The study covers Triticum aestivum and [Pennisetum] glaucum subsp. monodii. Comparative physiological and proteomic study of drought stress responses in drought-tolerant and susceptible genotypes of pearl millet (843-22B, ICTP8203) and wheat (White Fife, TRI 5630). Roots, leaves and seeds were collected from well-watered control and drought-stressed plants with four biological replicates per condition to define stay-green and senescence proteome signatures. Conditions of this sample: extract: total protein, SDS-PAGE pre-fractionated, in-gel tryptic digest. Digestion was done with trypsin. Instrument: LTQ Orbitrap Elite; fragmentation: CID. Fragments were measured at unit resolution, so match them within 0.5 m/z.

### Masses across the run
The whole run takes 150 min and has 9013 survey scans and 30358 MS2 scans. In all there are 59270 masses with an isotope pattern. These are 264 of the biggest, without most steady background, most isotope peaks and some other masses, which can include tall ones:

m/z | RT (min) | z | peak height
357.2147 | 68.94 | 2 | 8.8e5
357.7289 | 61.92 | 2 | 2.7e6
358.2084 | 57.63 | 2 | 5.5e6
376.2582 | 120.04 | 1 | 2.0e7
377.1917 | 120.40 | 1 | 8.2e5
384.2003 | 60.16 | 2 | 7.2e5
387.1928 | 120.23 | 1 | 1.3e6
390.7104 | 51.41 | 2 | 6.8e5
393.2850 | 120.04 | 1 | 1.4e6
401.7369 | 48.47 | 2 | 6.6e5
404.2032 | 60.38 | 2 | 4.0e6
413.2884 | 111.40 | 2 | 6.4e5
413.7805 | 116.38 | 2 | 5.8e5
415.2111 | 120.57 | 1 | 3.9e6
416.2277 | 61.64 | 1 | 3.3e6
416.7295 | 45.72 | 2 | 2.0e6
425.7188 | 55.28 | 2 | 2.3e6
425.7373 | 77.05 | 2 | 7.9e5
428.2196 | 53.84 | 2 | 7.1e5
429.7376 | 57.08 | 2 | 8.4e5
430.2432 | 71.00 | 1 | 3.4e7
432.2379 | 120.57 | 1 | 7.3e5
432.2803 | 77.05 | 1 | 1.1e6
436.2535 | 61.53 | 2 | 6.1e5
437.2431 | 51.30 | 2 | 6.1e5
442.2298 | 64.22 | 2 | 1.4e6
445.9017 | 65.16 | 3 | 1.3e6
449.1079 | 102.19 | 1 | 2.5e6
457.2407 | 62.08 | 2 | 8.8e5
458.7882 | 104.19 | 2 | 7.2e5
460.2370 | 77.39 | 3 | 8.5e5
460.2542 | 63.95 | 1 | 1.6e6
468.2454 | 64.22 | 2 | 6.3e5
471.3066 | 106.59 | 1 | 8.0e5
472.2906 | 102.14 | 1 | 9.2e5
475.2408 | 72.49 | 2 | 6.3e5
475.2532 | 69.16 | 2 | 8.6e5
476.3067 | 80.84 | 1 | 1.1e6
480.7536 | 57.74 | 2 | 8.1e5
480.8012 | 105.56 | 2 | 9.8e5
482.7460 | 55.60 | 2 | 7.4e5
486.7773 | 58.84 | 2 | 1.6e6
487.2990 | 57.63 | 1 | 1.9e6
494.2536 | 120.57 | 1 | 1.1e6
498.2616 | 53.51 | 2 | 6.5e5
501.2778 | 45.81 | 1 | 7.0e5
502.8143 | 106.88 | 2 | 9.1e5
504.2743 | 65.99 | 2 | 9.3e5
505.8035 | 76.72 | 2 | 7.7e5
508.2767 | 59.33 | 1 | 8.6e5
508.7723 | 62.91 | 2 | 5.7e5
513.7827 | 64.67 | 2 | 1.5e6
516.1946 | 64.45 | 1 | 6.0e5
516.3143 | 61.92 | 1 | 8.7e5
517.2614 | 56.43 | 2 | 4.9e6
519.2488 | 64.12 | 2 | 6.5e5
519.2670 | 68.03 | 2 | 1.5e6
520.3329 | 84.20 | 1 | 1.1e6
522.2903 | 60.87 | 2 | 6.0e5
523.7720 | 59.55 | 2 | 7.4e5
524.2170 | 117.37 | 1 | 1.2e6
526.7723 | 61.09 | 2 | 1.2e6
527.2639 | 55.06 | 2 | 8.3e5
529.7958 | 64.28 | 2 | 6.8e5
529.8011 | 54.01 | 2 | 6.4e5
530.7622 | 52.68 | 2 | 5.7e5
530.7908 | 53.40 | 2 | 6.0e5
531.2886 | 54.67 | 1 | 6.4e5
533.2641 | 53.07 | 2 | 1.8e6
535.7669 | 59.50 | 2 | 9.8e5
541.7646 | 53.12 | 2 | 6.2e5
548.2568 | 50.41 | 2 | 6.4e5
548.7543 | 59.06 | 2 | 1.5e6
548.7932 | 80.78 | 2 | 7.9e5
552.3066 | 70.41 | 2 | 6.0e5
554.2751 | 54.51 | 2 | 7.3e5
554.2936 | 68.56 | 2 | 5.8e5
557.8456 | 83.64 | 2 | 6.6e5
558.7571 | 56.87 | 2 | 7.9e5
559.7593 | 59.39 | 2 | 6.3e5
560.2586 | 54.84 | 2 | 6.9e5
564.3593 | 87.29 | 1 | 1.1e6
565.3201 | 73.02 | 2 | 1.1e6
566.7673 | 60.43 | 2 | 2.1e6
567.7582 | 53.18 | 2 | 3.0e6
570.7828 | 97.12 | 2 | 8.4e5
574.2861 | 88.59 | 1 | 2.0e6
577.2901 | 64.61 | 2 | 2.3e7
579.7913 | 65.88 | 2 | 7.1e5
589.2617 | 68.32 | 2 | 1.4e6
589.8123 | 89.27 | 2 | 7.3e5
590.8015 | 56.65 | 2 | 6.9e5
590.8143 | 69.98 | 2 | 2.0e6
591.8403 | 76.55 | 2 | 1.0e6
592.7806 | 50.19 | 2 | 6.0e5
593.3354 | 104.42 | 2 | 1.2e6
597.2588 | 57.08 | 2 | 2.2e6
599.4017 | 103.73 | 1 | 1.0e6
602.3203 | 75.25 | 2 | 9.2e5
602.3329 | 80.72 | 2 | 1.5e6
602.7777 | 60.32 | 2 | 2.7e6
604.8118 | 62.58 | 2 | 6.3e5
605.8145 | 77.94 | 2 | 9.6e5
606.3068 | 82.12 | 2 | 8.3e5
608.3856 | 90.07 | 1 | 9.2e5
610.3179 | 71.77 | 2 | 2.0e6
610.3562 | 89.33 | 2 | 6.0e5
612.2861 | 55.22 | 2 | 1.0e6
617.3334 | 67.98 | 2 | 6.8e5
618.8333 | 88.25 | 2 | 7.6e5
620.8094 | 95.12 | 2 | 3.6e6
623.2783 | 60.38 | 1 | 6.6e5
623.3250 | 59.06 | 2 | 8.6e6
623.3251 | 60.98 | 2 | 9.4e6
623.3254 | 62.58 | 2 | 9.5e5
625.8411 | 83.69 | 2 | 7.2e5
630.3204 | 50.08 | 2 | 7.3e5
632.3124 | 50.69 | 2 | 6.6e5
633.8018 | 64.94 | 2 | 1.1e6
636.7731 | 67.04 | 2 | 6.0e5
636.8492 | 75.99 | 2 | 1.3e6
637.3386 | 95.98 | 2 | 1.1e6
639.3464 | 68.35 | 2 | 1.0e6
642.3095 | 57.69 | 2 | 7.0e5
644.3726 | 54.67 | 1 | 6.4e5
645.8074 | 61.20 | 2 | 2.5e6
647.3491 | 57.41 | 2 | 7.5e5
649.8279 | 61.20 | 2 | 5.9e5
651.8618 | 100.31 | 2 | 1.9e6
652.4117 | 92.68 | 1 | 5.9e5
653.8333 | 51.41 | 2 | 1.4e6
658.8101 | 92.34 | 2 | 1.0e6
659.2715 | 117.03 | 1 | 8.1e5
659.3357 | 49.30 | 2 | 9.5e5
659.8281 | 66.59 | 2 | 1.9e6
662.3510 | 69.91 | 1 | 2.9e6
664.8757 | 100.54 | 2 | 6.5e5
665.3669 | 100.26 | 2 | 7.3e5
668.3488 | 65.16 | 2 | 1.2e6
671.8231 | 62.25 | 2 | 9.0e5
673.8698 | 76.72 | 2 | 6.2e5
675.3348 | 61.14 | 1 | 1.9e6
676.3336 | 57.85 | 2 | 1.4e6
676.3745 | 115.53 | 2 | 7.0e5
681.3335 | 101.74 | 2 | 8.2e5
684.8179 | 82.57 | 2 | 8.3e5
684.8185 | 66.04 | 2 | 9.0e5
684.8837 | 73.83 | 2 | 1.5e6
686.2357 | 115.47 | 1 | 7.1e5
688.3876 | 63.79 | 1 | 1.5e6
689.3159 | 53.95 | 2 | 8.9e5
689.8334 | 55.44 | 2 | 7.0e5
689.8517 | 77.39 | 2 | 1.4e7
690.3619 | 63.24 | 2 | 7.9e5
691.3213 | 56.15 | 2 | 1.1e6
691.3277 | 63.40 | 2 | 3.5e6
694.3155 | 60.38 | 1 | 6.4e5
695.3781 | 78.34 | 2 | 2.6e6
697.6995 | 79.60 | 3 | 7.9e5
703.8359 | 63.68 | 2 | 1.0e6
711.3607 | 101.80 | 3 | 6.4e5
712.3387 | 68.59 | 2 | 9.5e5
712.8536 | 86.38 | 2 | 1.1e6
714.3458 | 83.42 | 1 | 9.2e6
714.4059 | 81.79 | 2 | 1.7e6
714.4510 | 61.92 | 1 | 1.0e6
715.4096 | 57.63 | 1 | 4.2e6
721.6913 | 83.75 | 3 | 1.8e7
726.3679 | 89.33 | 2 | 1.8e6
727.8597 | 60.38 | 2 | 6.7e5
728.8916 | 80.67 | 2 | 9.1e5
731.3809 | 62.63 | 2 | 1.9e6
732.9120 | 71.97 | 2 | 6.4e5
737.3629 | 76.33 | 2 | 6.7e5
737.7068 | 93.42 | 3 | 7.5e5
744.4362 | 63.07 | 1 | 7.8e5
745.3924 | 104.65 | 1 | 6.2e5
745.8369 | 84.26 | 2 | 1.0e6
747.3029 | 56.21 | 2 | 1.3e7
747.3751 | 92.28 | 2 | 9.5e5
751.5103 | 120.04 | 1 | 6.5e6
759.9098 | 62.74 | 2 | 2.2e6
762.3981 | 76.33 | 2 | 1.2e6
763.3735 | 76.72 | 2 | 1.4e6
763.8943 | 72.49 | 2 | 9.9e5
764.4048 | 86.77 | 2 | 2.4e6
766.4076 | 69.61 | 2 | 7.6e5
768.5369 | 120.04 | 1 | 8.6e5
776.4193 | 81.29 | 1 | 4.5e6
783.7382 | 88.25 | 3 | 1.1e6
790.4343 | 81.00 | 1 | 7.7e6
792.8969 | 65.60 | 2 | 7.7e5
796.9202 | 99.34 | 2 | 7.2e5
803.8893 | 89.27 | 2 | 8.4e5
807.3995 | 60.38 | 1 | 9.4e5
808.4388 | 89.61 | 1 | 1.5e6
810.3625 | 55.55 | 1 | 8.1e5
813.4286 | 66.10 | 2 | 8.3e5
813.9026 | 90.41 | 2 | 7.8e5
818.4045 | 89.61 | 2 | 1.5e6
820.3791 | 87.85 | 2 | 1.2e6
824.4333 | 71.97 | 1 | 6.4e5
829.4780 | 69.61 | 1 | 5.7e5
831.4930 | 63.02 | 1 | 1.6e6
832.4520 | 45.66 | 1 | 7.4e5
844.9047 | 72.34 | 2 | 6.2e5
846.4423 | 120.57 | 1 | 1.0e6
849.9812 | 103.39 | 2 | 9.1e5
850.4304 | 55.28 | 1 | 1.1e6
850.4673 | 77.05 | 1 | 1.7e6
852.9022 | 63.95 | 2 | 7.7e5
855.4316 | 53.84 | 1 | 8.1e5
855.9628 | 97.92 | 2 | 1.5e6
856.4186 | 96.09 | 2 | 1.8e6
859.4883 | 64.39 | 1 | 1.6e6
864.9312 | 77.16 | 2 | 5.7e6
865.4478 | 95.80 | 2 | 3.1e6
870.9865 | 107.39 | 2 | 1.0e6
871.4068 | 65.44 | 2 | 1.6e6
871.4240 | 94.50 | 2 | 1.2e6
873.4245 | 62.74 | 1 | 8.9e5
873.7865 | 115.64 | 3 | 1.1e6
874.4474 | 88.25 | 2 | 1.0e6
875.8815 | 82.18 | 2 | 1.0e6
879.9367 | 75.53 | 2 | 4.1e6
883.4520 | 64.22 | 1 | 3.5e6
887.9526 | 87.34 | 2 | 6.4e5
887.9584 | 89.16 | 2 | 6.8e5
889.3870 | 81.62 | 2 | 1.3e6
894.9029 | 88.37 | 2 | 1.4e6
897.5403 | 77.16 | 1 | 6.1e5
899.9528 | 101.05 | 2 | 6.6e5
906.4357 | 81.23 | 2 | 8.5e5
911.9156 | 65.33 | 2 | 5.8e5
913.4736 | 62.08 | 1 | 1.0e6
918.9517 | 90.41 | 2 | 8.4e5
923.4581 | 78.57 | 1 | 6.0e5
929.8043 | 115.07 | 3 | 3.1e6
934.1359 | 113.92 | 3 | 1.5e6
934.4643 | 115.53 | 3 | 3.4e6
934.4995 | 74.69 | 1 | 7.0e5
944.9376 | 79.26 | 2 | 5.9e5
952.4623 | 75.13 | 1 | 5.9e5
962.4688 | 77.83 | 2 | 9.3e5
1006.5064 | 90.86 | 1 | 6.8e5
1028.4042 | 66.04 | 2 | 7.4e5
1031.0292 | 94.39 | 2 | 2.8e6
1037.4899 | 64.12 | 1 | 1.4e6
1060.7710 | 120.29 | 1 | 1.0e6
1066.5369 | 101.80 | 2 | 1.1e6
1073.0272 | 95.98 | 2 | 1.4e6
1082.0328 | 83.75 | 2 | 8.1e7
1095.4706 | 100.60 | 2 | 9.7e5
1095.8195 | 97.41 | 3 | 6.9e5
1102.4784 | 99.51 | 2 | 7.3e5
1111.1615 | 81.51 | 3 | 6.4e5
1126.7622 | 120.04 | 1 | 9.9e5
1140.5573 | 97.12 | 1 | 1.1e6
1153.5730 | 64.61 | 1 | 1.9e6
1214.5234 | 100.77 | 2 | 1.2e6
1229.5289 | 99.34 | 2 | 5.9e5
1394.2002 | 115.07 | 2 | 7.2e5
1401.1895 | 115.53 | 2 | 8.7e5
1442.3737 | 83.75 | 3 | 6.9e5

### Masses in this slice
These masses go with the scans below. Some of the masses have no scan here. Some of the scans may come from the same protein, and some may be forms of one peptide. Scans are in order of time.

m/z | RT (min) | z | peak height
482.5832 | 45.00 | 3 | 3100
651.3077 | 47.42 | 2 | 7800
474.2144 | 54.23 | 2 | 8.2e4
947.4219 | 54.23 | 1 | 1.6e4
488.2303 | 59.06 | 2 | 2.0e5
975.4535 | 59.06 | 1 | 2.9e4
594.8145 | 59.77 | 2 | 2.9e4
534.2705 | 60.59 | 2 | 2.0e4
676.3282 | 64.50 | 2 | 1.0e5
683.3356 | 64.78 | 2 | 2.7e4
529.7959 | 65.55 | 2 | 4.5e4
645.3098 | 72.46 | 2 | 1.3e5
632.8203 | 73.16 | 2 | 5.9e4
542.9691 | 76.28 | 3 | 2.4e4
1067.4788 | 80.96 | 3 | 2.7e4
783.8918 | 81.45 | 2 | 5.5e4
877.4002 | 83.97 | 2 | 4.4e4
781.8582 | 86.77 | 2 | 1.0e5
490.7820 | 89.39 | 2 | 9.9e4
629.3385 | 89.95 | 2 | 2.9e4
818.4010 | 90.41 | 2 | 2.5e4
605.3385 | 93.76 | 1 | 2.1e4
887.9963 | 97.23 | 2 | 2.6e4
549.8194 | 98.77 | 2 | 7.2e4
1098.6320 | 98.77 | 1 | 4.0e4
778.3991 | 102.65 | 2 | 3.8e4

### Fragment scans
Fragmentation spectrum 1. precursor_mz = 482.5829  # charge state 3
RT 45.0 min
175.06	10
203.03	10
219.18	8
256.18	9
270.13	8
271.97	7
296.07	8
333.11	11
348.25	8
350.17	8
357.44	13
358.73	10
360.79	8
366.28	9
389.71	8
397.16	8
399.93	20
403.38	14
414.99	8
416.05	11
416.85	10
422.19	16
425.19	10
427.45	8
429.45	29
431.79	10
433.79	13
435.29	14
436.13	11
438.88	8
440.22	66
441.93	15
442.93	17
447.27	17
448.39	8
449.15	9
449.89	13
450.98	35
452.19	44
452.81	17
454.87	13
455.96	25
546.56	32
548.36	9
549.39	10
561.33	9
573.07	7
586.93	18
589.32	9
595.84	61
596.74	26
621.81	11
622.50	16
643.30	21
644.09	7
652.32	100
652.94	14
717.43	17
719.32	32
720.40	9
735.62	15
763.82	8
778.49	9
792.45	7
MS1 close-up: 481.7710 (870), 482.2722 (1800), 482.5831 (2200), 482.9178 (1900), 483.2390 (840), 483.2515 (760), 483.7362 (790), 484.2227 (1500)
Plausible peptides: unknown

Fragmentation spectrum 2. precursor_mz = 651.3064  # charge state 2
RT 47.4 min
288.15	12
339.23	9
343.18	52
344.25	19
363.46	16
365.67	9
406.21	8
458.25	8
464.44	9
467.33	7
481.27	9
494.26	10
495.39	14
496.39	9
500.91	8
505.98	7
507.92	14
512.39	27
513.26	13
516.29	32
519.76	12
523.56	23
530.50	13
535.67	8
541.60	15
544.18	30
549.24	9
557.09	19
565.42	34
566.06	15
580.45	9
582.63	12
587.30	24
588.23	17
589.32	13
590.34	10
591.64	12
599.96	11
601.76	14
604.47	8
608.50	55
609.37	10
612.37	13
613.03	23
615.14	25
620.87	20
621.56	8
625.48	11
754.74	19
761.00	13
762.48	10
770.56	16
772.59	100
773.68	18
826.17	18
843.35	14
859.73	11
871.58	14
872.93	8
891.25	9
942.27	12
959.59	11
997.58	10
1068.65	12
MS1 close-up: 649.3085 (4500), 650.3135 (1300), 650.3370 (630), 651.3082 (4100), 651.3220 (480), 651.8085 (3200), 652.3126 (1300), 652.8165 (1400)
Plausible peptides: no peptide assigned

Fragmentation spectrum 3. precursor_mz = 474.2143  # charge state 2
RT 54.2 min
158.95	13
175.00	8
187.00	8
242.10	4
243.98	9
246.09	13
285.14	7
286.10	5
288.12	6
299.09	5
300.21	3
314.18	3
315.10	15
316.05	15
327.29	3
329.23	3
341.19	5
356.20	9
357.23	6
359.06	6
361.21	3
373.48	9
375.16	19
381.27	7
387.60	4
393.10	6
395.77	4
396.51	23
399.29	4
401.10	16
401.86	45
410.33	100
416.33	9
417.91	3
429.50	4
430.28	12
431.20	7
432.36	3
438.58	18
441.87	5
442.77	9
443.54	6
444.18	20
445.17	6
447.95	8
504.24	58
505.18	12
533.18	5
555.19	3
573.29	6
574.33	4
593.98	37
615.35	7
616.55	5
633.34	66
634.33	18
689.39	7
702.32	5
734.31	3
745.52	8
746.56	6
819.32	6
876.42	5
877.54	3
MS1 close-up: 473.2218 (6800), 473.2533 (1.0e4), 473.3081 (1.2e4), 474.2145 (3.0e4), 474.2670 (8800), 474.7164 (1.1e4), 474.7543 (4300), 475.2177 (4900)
Plausible peptides:
* AGWEEEAR | confident, 99%
From: Cytochrome P450 73A33 (LOC123060617, A0A3B6EDX0, Triticum aestivum)
Interpreted peaks:
m/z 410.33: y6^2
m/z 633.34: y5
m/z 504.24: y4
m/z 444.18: b4
m/z 375.16: y3
m/z 438.58: y7^2
m/z 634.33: y5 M+1
m/z 401.10: y6-18^2
m/z 315.10: b3
m/z 158.95: imm. W
m/z 246.09: y2
m/z 505.18: y4 M+1
m/z 175.00: y1
m/z 819.32: y6
m/z 445.17: b4 M+1
m/z 573.29: b5
m/z 702.32: b6
m/z 876.42: y7
m/z 555.19: b5-18
m/z 877.54: y7 M+1

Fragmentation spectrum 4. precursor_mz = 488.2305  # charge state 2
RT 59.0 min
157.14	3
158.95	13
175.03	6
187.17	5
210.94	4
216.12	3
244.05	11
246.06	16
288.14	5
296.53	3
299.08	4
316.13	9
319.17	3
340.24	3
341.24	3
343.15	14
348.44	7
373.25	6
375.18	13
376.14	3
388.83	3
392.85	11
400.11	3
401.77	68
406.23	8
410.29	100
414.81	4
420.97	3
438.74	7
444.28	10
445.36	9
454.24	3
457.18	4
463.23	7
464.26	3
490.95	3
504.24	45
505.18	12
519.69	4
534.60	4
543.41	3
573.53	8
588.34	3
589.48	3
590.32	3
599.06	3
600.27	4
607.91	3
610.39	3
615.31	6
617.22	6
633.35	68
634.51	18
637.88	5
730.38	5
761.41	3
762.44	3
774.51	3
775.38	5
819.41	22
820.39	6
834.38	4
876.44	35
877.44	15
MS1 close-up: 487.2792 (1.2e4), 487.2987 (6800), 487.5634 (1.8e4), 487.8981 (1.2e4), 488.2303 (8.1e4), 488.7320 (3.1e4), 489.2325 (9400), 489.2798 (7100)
Plausible peptides:
* VGWEEEAR | confident, 99%
From: a variant or close relative of Cytochrome P450 73A33 (LOC123060617, A0A3B6EDX0, Triticum aestivum)
Interpreted peaks:
m/z 410.29: y6^2
m/z 633.35: y5
m/z 504.24: y4
m/z 876.44: y7
m/z 819.41: y6
m/z 634.51: y5 M+1
m/z 246.06: y2
m/z 877.44: y7 M+1
m/z 343.15: b3
m/z 375.18: y3
m/z 158.95: imm. W
m/z 505.18: y4 M+1
m/z 444.28: a4
m/z 438.74: y7^2
m/z 820.39: y6 M+1
m/z 615.31: y5-18
m/z 175.03: y1
m/z 730.38: b6
m/z 454.24: b4-18
m/z 376.14: y3 M+1

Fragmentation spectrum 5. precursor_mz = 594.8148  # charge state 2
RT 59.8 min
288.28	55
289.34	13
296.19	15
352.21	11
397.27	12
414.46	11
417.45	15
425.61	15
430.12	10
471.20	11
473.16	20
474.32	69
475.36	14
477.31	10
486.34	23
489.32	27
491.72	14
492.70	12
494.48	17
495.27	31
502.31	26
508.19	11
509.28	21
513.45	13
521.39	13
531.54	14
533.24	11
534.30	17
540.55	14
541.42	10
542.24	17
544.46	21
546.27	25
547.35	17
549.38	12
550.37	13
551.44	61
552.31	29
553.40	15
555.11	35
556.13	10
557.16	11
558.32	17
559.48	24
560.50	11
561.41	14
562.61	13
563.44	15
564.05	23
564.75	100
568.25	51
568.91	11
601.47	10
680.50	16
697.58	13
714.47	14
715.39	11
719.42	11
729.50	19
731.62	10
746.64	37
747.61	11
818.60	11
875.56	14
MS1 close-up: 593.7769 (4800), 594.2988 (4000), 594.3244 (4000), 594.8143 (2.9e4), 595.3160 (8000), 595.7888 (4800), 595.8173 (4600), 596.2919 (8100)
Plausible peptides:
* EALEK[Carbamyl]TGEIR | probable, 90%
From: Cytochrome P450 73A33 (LOC123060617, A0A3B6EDX0, Triticum aestivum)
Interpreted peaks:
m/z 474.32: y4
m/z 288.28: y2
m/z 746.64: y6
m/z 495.27: y8^2
m/z 296.19: b3-18
m/z 417.45: y3
m/z 475.36: y4 M+1
m/z 875.56: y7
m/z 747.61: y6 M+1

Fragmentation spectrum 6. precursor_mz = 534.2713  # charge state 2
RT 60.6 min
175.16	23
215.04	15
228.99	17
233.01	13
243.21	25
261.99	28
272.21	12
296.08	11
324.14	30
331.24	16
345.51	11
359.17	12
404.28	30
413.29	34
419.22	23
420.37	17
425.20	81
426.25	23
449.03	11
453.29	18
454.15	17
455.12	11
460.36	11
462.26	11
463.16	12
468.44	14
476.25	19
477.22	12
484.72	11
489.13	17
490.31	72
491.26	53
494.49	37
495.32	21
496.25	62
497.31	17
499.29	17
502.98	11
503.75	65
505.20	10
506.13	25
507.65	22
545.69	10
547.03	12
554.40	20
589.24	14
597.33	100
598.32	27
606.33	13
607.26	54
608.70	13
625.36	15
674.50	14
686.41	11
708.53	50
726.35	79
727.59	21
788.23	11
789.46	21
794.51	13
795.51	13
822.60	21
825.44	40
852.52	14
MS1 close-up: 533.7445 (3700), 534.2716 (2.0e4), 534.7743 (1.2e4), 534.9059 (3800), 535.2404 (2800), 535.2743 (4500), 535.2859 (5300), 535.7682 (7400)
Plausible peptides:
* ELVETAYSR | confident, 99%
From: AAA+ ATPase domain-containing protein (CFC21_105953, A0A9R1MDB3, Triticum aestivum)
Interpreted peaks:
m/z 597.33: y5
m/z 425.20: y3
m/z 726.35: y6
m/z 496.25: y4
m/z 825.44: y7
m/z 413.29: y7^2
m/z 324.14: b3-18
m/z 598.32: y5 M+1
m/z 243.21: b2
m/z 175.16: y1
m/z 426.25: y3 M+1
m/z 453.29: b4-18
m/z 497.31: y4 M+1
m/z 625.36: b6-18

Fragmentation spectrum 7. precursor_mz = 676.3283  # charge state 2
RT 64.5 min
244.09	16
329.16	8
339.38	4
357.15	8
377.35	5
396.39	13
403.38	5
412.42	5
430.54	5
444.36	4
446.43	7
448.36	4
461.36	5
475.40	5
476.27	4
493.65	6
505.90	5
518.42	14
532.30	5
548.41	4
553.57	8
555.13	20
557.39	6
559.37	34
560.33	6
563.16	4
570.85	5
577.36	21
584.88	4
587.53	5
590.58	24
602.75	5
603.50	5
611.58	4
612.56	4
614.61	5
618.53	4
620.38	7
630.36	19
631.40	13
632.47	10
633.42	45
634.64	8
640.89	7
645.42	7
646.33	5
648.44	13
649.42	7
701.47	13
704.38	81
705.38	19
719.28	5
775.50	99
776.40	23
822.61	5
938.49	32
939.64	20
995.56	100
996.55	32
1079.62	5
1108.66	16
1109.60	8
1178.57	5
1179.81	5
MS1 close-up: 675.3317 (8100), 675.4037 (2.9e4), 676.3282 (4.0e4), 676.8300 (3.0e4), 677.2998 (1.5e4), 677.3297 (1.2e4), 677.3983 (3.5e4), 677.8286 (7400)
Plausible peptides:
* TAALGYAADDEVR | confident, 99%
From: Uncharacterized protein (CFC21_004959, A0A9R1D8L9, Triticum aestivum)
Interpreted peaks:
m/z 995.56: y9
m/z 775.50: y7
m/z 704.38: y6
m/z 633.42: y5
m/z 559.37: b6-18
m/z 996.55: y9 M+1
m/z 938.49: y8
m/z 590.58: y11^2
m/z 776.40: y7 M+1
m/z 577.36: b6
m/z 939.64: y8 M+1
m/z 555.13: y10^2
m/z 630.36: b7-18
m/z 705.38: y6 M+1
m/z 244.09: b3
m/z 1108.66: y10
m/z 518.42: y4
m/z 648.44: b7
m/z 701.47: b8-18
m/z 396.39: b5-18
m/z 1109.60: y10 M+1
m/z 649.42: b7 M+1
m/z 560.33: b6-18 M+1
m/z 403.38: y3
m/z 339.38: b4-18

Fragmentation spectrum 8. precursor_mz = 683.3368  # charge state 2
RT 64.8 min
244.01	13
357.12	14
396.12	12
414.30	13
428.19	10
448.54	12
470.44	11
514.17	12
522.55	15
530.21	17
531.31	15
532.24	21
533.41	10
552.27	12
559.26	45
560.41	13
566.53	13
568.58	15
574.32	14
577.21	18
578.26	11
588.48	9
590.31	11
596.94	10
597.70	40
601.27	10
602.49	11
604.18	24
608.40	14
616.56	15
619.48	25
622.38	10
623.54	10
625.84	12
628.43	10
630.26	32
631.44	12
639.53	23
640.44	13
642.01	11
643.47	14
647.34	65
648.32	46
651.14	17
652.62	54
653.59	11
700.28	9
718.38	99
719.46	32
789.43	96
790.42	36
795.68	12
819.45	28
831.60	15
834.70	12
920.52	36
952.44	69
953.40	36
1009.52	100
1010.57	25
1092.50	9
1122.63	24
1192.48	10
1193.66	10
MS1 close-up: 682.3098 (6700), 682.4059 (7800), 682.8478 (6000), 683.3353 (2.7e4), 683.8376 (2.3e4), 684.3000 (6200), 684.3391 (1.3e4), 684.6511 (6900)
Plausible peptides:
* TAALGYAADEEVR | confident, 99%
From: a variant or close relative of Uncharacterized protein (CFC21_004959, A0A9R1D8L9, Triticum aestivum)
Interpreted peaks:
m/z 1009.52: y9
m/z 718.38: y6
m/z 789.43: y7
m/z 952.44: y8
m/z 647.34: y5
m/z 559.26: b6-18
m/z 597.70: y11^2
m/z 953.40: y8 M+1
m/z 790.42: y7 M+1
m/z 1010.57: y9 M+1
m/z 1122.63: y10
m/z 532.24: y4
m/z 577.21: b6
m/z 357.12: b4
m/z 560.41: b6-18 M+1
m/z 414.30: b5
m/z 1193.66: y11
m/z 533.41: y4 M+1
m/z 1092.50: b11

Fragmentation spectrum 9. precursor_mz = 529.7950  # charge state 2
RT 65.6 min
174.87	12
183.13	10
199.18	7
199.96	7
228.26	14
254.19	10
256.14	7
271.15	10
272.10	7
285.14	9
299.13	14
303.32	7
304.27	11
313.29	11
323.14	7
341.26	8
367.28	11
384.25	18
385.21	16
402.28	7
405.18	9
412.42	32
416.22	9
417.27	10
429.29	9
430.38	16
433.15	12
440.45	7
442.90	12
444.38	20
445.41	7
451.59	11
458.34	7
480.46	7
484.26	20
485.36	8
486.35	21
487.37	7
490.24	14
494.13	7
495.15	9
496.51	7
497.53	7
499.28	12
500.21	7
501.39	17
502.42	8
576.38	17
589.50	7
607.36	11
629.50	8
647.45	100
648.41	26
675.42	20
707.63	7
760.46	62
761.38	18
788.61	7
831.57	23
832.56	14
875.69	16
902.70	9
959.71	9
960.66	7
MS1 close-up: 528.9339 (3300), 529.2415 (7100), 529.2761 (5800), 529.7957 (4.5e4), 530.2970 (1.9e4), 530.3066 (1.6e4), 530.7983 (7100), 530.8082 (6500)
Plausible peptides:
* VGAALETLER | confident, 99%
From: Glutathione S-transferase (CFC21_029299, A0A9R1ESG9, Triticum aestivum)
Interpreted peaks:
m/z 647.45: y5
m/z 760.46: y6
m/z 412.42: b5
m/z 648.41: y5 M+1
m/z 831.57: y7
m/z 761.38: y6 M+1
m/z 501.39: y4-17
m/z 228.26: b3
m/z 299.13: b4
m/z 832.56: y7 M+1
m/z 304.27: y2
m/z 417.27: y3
m/z 271.15: a4
m/z 902.70: y8
m/z 959.71: y9
m/z 629.50: y5-18
m/z 480.46: y9^2
m/z 960.66: y9 M+1

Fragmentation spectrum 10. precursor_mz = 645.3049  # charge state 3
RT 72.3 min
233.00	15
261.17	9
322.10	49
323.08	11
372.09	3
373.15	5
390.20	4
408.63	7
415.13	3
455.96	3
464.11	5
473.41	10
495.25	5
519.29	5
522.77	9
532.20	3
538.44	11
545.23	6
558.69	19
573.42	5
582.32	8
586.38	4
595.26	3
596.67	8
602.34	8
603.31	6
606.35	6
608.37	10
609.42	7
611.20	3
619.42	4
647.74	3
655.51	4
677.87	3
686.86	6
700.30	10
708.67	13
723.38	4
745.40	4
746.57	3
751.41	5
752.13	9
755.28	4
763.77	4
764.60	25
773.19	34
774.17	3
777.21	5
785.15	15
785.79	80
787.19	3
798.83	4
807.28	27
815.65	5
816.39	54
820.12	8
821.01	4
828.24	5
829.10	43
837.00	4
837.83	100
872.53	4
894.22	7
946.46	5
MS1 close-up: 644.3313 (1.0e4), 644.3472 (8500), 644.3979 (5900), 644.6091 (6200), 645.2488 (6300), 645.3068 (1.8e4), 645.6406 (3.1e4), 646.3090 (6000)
Plausible peptides:
* FLEEEK[Carbamyl]AVEAHGNDFR | probable, 85%
From: Cytochrome P450 73A33 (LOC123060617, A0A3B6EDX0, Triticum aestivum)
Interpreted peaks:
m/z 837.83: y14^2
m/z 816.39: y7
m/z 322.10: y2
m/z 773.19: y13^2
m/z 807.28: b14^2
m/z 558.69: y10^2 or y14^3
m/z 233.00: a2
m/z 708.67: y12^2
m/z 538.44: b14^3
m/z 473.41: y8^2
m/z 608.37: y5
m/z 522.77: y9^2
m/z 261.17: b2
m/z 519.29: b4
m/z 495.25: b8^2
m/z 390.20: b3
m/z 745.40: y6
m/z 595.26: b10^2

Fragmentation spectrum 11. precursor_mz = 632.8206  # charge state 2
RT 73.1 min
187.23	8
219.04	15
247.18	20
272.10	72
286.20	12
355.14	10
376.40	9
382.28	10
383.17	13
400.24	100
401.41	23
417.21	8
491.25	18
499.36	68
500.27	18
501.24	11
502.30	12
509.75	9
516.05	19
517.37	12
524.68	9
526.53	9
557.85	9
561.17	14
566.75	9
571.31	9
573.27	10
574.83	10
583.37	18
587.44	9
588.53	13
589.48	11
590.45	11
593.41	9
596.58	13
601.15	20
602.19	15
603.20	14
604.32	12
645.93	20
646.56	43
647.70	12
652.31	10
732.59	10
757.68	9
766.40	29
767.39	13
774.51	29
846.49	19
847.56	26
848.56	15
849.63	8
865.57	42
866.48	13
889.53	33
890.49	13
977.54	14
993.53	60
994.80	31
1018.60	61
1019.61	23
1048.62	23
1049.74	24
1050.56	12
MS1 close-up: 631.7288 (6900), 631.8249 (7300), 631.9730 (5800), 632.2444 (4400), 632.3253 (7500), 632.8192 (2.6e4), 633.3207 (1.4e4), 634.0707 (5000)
Plausible peptides:
* VFEDQFVQPR | confident, 99%
From: Cytochrome P450 73A33 (LOC123060617, A0A3B6EDX0, Triticum aestivum)
Interpreted peaks:
m/z 400.24: y3
m/z 272.10: y2
m/z 499.36: y4
m/z 1018.60: y8
m/z 993.53: b8
m/z 646.56: y5
m/z 865.57: b7
m/z 889.53: y7
m/z 774.51: y6
m/z 766.40: b6
m/z 401.41: y3 M+1
m/z 1019.61: y8 M+1
m/z 247.18: b2
m/z 583.37: y9^2
m/z 491.25: b4
m/z 500.27: y4 M+1
m/z 866.48: b7 M+1
m/z 767.39: b6 M+1
m/z 890.49: y7 M+1
m/z 647.70: y5 M+1
m/z 382.28: y3-18

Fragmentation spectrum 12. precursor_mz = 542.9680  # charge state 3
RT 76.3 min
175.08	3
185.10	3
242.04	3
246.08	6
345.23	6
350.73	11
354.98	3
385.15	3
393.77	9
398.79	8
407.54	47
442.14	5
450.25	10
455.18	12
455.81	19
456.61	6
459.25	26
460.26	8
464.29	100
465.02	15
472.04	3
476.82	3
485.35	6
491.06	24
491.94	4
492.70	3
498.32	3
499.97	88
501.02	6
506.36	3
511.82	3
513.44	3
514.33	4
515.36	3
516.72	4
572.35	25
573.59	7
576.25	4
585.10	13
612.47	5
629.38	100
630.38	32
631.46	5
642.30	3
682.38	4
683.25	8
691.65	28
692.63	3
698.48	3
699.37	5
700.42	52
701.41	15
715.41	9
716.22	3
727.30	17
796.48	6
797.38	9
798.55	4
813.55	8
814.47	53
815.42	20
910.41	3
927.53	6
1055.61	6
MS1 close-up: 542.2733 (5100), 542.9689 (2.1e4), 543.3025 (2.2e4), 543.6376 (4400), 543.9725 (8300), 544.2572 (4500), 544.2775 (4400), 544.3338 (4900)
Plausible peptides:
* RGRASATLPSGPSVNR isolated at M+1 | probable, 90%
Interpreted peaks:
m/z 629.38: y6
m/z 700.42: b7
m/z 407.54: y8^2 or b8^2
m/z 630.38: y6 M+1
m/z 572.35: y5
m/z 455.81: b9^2
m/z 701.41: b7 M+1
m/z 350.73: b7^2
m/z 699.37: y7-17
m/z 682.38: b7-18
m/z 514.33: y10^2
m/z 910.41: b9
m/z 175.08: y1

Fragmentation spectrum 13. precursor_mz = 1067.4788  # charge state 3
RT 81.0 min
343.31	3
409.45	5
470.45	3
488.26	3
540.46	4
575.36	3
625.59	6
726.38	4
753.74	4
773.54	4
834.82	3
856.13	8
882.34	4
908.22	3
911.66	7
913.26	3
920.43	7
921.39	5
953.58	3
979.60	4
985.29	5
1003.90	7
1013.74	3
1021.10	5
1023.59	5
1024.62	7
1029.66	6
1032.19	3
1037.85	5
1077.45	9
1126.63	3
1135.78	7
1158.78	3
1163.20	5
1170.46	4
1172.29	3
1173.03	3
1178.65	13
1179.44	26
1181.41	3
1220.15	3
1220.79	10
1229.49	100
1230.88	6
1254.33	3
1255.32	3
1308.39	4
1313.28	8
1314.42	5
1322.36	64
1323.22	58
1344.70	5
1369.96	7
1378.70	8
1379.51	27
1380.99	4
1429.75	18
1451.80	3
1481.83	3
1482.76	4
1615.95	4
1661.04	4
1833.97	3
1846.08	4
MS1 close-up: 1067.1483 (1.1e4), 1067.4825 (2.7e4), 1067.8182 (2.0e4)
Plausible peptides: no confident match

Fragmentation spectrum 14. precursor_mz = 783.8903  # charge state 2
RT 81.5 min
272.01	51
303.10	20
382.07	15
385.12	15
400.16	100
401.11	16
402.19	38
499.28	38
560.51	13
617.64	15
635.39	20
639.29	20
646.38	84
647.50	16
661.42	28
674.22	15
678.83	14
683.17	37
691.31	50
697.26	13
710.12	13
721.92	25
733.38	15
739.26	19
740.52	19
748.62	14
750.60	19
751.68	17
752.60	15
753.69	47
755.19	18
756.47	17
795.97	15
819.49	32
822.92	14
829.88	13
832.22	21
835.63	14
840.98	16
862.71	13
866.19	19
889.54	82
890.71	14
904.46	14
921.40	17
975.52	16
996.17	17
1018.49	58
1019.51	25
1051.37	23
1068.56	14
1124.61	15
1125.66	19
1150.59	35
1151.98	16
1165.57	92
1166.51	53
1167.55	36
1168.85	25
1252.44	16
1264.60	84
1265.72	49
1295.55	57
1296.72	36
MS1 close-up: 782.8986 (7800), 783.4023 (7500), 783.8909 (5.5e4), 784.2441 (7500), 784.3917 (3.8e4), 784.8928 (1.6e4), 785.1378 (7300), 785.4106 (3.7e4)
Relative to scan 11, this peptide measures about 302.14 Da heavier. Recurring here: scan 11's y2, y3, y4, y5, y7 and y8. Shifted by that mass: that scan's b6 to 1068.56 (b8 here), b8 to 1295.55 (b10 here).
Plausible peptides:
* MK[Carbamyl]VFEDQFVQPR | probable, 90%
From: Cytochrome P450 73A33 (LOC123060617, A0A3B6EDX0, Triticum aestivum)
Interpreted peaks:
m/z 400.16: y3
m/z 1165.57: y9
m/z 1264.60: y10
m/z 646.38: y5
m/z 889.54: y7
m/z 1018.49: y8
m/z 1295.55: b10
m/z 1166.51: y9 M+1
m/z 272.01: y2
m/z 1265.72: y10 M+1
m/z 499.28: y4
m/z 402.19: b3
m/z 1296.72: b10 M+1
m/z 1019.51: y8 M+1
m/z 1051.37: b8-17
m/z 303.10: b2
m/z 921.40: b7
m/z 647.50: y5 M+1
m/z 401.11: y3 M+1
m/z 385.12: b3-17
m/z 1068.56: b8
m/z 890.71: y7 M+1
m/z 904.46: b7-17

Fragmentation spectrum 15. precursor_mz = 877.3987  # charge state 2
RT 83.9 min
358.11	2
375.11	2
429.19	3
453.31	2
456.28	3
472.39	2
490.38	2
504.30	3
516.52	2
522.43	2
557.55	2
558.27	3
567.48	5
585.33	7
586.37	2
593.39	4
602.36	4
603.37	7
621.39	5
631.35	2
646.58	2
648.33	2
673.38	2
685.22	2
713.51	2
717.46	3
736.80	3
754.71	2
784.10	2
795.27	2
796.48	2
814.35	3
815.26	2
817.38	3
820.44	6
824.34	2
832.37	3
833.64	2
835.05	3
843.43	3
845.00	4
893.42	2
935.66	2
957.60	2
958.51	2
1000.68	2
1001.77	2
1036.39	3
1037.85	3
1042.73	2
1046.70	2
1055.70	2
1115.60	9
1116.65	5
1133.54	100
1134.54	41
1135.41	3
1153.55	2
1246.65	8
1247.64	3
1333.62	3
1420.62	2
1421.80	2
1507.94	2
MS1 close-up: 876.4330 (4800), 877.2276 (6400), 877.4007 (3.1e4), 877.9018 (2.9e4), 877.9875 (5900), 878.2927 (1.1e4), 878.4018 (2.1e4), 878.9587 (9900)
Plausible peptides:
* VFSSSLPTDFATEDHT | confident, 99%
From: Protein DETOXIFICATION (CFC21_054867, A0A9R1K9F3, Triticum aestivum)
Interpreted peaks:
m/z 1133.54: y10
m/z 1134.54: y10 M+1
m/z 1115.60: y10-18
m/z 1246.65: y11
m/z 603.37: b6-18
m/z 585.33: y5-17
m/z 820.44: y7
m/z 567.48: y10^2
m/z 621.39: b6
m/z 1116.65: y10-18 M+1
m/z 602.36: y5
m/z 593.39: a6
m/z 1247.64: y11 M+1
m/z 1333.62: y12
m/z 673.38: y6
m/z 1421.80: y13 M+1
m/z 1420.62: y13
m/z 490.38: b5-18
m/z 586.37: y5-17 M+1

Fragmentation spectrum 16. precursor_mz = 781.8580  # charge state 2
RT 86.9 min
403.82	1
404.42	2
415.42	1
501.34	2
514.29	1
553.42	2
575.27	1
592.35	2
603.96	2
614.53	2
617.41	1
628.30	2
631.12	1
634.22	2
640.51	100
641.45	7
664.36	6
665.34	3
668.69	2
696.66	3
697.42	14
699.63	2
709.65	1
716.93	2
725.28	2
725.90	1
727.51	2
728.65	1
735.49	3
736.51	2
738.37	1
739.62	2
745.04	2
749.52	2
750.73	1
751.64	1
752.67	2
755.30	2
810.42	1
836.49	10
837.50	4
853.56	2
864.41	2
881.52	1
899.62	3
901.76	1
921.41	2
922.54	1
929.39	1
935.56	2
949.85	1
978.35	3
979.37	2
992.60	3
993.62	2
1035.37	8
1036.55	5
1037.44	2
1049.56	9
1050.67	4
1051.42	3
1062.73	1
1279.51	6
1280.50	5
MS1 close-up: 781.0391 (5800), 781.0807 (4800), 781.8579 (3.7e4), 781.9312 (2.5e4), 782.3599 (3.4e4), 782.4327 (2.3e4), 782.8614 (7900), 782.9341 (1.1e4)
Plausible peptides:
* GLLPFGGGDDDDTGAR | confident, 99%
From: PGG domain-containing protein (CAMPLR22A2D_LOCUS1290, A0A9R1JN89, Triticum aestivum)
Interpreted peaks:
m/z 640.51: y13^2
m/z 1035.37: y11
m/z 1279.51: y13
m/z 1280.50: y13 M+1
m/z 1036.55: y11 M+1
m/z 978.35: y10
m/z 979.37: y10 M+1
m/z 921.41: y9
m/z 634.22: y6
m/z 922.54: y9 M+1

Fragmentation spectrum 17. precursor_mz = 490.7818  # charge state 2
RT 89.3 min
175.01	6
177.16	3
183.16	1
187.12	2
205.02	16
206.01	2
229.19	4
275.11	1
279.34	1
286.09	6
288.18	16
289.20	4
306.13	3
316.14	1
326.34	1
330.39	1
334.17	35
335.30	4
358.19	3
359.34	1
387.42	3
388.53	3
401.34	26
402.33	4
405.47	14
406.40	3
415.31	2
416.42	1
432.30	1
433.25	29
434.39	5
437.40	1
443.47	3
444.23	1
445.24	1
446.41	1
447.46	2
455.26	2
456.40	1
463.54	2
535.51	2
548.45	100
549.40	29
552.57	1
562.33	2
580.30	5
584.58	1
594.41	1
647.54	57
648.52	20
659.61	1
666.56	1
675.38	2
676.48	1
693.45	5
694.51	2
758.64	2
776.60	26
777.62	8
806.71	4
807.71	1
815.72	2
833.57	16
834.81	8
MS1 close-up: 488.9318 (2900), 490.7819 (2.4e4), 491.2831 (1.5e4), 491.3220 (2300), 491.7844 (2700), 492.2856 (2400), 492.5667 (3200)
Plausible peptides:
* FGEVFLLR | confident, 99%
From: Cytochrome P450 73A33 (LOC123060617, A0A3B6EDX0, Triticum aestivum)
Interpreted peaks:
m/z 548.45: y4
m/z 647.54: y5
m/z 334.17: b3
m/z 549.40: y4 M+1
m/z 433.25: b4
m/z 401.34: y3
m/z 776.60: y6
m/z 648.52: y5 M+1
m/z 288.18: y2
m/z 205.02: b2
m/z 833.57: y7
m/z 777.62: y6 M+1
m/z 434.39: b4 M+1
m/z 580.30: b5
m/z 693.45: b6
m/z 402.33: y3 M+1
m/z 306.13: a3
m/z 177.16: a2
m/z 187.12: b2-18
m/z 675.38: b6-18
m/z 562.33: b5-18
m/z 694.51: b6 M+1
m/z 415.31: b4-18

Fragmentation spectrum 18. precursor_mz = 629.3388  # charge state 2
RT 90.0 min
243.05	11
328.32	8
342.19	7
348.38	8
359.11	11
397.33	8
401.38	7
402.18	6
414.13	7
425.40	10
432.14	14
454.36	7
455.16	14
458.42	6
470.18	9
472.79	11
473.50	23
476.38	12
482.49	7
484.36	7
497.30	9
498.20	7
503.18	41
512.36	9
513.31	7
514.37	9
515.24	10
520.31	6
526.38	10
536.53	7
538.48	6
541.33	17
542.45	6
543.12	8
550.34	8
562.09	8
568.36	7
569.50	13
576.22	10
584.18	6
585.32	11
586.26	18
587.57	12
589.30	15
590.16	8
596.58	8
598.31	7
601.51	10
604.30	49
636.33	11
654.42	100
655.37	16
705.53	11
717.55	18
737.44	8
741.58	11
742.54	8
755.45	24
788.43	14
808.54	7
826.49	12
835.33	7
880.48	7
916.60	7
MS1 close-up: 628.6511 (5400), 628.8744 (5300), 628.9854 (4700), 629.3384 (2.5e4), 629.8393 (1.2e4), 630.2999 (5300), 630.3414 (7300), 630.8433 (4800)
Plausible peptides:
* LEVQALTAGDQL | confident, 99%
From: Uncharacterized protein (CFC21_004959, A0A9R1D8L9, Triticum aestivum)
Interpreted peaks:
m/z 654.42: b6
m/z 604.30: y6
m/z 503.18: y5
m/z 755.45: b7
m/z 586.26: y6-18
m/z 541.33: b5
m/z 655.37: b6 M+1
m/z 432.14: y4
m/z 788.43: y8
m/z 826.49: b8
m/z 636.33: b6-18
m/z 470.18: b4
m/z 737.44: b7-18
m/z 342.19: b3
m/z 916.60: y9
m/z 414.13: y4-18
m/z 808.54: b8-18
m/z 542.45: b5 M+1

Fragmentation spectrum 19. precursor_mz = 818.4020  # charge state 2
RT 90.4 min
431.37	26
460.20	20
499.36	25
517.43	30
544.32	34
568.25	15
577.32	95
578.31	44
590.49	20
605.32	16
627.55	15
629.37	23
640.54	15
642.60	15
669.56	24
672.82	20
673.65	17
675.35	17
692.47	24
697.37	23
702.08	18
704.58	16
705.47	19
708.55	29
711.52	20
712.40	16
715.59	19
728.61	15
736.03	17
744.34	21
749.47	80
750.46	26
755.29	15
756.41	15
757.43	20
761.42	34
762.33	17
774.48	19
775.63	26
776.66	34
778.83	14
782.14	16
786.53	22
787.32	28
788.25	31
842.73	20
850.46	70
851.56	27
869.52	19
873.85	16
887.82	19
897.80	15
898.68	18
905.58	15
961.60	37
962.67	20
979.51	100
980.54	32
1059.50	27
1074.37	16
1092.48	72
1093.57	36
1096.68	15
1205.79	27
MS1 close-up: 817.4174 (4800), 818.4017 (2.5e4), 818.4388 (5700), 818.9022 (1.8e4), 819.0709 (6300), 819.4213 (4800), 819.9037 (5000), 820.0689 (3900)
Plausible peptides:
* LGMEIIETGDPDAFK | confident, 99%
From: Protein MEMO1 (CFC21_040284, A0A9R1FH69, Triticum aestivum)
Interpreted peaks:
m/z 979.51: y9
m/z 577.32: y5
m/z 749.47: y7
m/z 1092.48: y10
m/z 850.46: y8
m/z 578.31: y5 M+1
m/z 1093.57: y10 M+1
m/z 544.32: b5
m/z 980.54: y9 M+1
m/z 851.56: y8 M+1
m/z 1059.50: b10
m/z 1205.79: y11
m/z 431.37: b4
m/z 750.46: y7 M+1
m/z 692.47: y6
m/z 629.37: a6
m/z 786.53: b7
m/z 869.52: b8-18
m/z 675.35: y6-17

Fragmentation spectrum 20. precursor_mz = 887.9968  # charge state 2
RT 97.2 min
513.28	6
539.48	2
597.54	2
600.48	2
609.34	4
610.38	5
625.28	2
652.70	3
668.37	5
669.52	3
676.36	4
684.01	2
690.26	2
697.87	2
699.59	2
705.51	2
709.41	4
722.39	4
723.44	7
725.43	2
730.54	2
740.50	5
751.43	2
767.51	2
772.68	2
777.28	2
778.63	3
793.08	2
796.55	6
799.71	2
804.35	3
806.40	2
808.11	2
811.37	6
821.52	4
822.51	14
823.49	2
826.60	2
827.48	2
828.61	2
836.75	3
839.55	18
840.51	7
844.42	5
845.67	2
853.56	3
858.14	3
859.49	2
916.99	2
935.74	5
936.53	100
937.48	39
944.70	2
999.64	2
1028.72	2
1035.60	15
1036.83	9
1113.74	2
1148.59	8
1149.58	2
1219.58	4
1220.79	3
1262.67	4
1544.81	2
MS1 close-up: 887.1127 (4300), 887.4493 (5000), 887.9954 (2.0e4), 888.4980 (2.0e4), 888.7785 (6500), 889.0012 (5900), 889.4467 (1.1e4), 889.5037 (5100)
Plausible peptides:
* EALAK[Carbamyl]ALVPYYPLAGR | possible, 50%
* [Carbamyl]-EALAKALVPYYPLAGR | unlikely, 20%
From: Uncharacterized protein (CFC21_004959, A0A9R1D8L9, Triticum aestivum), if the peptide is right
Interpreted peaks (best match):
m/z 936.53: y8
m/z 937.48: y8 M+1
m/z 839.55: b8 or y7
m/z 1035.60: y9
m/z 822.51: b8-17
m/z 1148.59: y10
m/z 723.44: b7-17
m/z 513.28: y5
m/z 740.50: b7
m/z 1262.67: b11
m/z 722.39: b7-18
m/z 1219.58: y11
m/z 676.36: y6
m/z 609.34: b6-18
m/z 1149.58: y10 M+1

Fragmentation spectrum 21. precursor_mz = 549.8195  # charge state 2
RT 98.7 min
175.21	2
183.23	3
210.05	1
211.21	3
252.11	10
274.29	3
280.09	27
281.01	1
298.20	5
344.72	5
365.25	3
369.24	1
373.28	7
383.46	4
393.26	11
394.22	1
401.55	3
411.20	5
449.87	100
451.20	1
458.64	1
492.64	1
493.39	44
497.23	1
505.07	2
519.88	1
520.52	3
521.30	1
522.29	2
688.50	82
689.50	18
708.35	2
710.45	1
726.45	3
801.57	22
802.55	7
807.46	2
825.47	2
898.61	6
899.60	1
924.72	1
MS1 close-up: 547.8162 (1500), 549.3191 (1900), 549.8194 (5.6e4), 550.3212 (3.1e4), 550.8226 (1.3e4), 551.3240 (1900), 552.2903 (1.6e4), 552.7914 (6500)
Plausible peptides:
* [Acetyl]-ASPLPAFVVR | confident, 99%
From: Uncharacterized protein (CFC21_004959, A0A9R1D8L9, Triticum aestivum)
Interpreted peaks:
m/z 449.87: y8^2
m/z 688.50: y6
m/z 493.39: y9^2
m/z 280.09: b3-18
m/z 801.57: y7
m/z 689.50: y6 M+1
m/z 393.26: b4-18
m/z 373.28: y3
m/z 802.55: y7 M+1
m/z 898.61: y8
m/z 298.20: b3
m/z 344.72: y6^2
m/z 411.20: b4
m/z 274.29: y2
m/z 520.52: y4
m/z 183.23: b2-18
m/z 726.45: b7
m/z 401.55: y7^2
m/z 807.46: b8-18
m/z 825.47: b8
m/z 175.21: y1
m/z 899.60: y8 M+1
m/z 394.22: b4-18 M+1

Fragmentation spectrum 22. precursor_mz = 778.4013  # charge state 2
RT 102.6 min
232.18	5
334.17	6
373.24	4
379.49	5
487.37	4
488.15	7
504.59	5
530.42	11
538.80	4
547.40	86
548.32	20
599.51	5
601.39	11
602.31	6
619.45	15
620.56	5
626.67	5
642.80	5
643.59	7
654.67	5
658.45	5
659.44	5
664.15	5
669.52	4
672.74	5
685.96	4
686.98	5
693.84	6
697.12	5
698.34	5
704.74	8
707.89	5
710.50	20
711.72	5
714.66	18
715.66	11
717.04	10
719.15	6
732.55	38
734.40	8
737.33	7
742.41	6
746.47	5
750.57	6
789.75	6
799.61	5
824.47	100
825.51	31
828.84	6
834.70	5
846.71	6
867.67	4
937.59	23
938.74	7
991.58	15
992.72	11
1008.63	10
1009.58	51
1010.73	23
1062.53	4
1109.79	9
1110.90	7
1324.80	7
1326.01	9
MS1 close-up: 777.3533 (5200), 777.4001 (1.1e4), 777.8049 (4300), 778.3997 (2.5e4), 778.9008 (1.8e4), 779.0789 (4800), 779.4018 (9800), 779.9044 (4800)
Plausible peptides:
* DAFLTALGGYPAFGR | confident, 99%
From: chitinase (CFC21_083592, A0A9R1I9C1, Triticum aestivum)
Interpreted peaks:
m/z 824.47: y8
m/z 547.40: y5
m/z 1009.58: b10
m/z 732.55: b7
m/z 825.51: y8 M+1
m/z 1010.73: b10 M+1
m/z 937.59: y9
m/z 710.50: y6
m/z 619.45: b6
m/z 991.58: b10-18 or y10-17
m/z 530.42: y5-17 or b5-18
m/z 601.39: b6-18
m/z 1008.63: y10
m/z 1109.79: y11
m/z 1324.80: b13
m/z 1110.90: y11 M+1
m/z 938.74: y9 M+1
m/z 334.17: b3
m/z 620.56: b6 M+1
m/z 232.18: y2

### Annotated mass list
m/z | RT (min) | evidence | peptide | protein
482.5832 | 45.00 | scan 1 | unknown | -
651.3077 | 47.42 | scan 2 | unknown | -
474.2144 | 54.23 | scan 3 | AGWEEEAR | Cytochrome P450 73A33 (A0A3B6EDX0)
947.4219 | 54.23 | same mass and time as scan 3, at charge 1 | AGWEEEAR | Cytochrome P450 73A33 (A0A3B6EDX0)
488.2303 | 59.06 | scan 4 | VGWEEEAR | a variant or close relative of Cytochrome P450 73A33 (A0A3B6EDX0)
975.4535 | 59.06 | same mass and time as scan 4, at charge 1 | VGWEEEAR | a variant or close relative of Cytochrome P450 73A33 (A0A3B6EDX0)
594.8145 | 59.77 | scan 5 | EALEK[Carbamyl]TGEIR | Cytochrome P450 73A33 (A0A3B6EDX0)
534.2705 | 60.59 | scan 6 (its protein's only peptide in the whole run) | ELVETAYSR | AAA+ ATPase domain-containing protein (A0A9R1MDB3) (rests on one peptide)
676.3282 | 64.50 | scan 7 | TAALGYAADDEVR | Uncharacterized protein (A0A9R1D8L9)
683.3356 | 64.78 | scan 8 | TAALGYAADEEVR | a variant or close relative of Uncharacterized protein (A0A9R1D8L9)
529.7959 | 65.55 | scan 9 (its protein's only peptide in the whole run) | VGAALETLER | Glutathione S-transferase (A0A9R1ESG9) (rests on one peptide)
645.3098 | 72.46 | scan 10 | FLEEEK[Carbamyl]AVEAHGNDFR | Cytochrome P450 73A33 (A0A3B6EDX0)
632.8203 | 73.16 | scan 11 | VFEDQFVQPR | Cytochrome P450 73A33 (A0A3B6EDX0)
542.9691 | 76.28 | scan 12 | RGRASATLPSGPSVNR isolated at M+1 | -
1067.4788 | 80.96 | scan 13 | unknown | -
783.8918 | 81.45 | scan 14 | MK[Carbamyl]VFEDQFVQPR | Cytochrome P450 73A33 (A0A3B6EDX0)
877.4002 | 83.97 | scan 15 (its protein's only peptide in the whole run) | VFSSSLPTDFATEDHT | Protein DETOXIFICATION (A0A9R1K9F3) (rests on one peptide)
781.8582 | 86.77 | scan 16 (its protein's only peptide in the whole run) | GLLPFGGGDDDDTGAR | PGG domain-containing protein (A0A9R1JN89) (rests on one peptide)
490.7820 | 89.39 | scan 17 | FGEVFLLR | Cytochrome P450 73A33 (A0A3B6EDX0)
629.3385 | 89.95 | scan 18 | LEVQALTAGDQL | Uncharacterized protein (A0A9R1D8L9)
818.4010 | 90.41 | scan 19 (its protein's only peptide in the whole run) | LGMEIIETGDPDAFK | Protein MEMO1 (A0A9R1FH69) (rests on one peptide)
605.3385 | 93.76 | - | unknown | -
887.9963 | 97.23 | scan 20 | EALAK[Carbamyl]ALVPYYPLAGR (uncertain) | Uncharacterized protein (A0A9R1D8L9), if the peptide is right
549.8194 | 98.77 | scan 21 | [Acetyl]-ASPLPAFVVR | Uncharacterized protein (A0A9R1D8L9)
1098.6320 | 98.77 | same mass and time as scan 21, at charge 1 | [Acetyl]-ASPLPAFVVR | Uncharacterized protein (A0A9R1D8L9)
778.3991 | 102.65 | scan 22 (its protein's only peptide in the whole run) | DAFLTALGGYPAFGR | chitinase (A0A9R1I9C1) (rests on one peptide)

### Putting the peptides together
- Scans 3, 4, 5, 10, 11, 14 and 17: 7 peptides of Cytochrome P450 73A33 (LOC123060617, A0A3B6EDX0, Triticum aestivum) or of its close relatives.
- Scans 7, 8, 18 and 21: 4 peptides of Uncharacterized protein (CFC21_004959, A0A9R1D8L9, Triticum aestivum) or of its close relatives. Scan 20 may belong here too.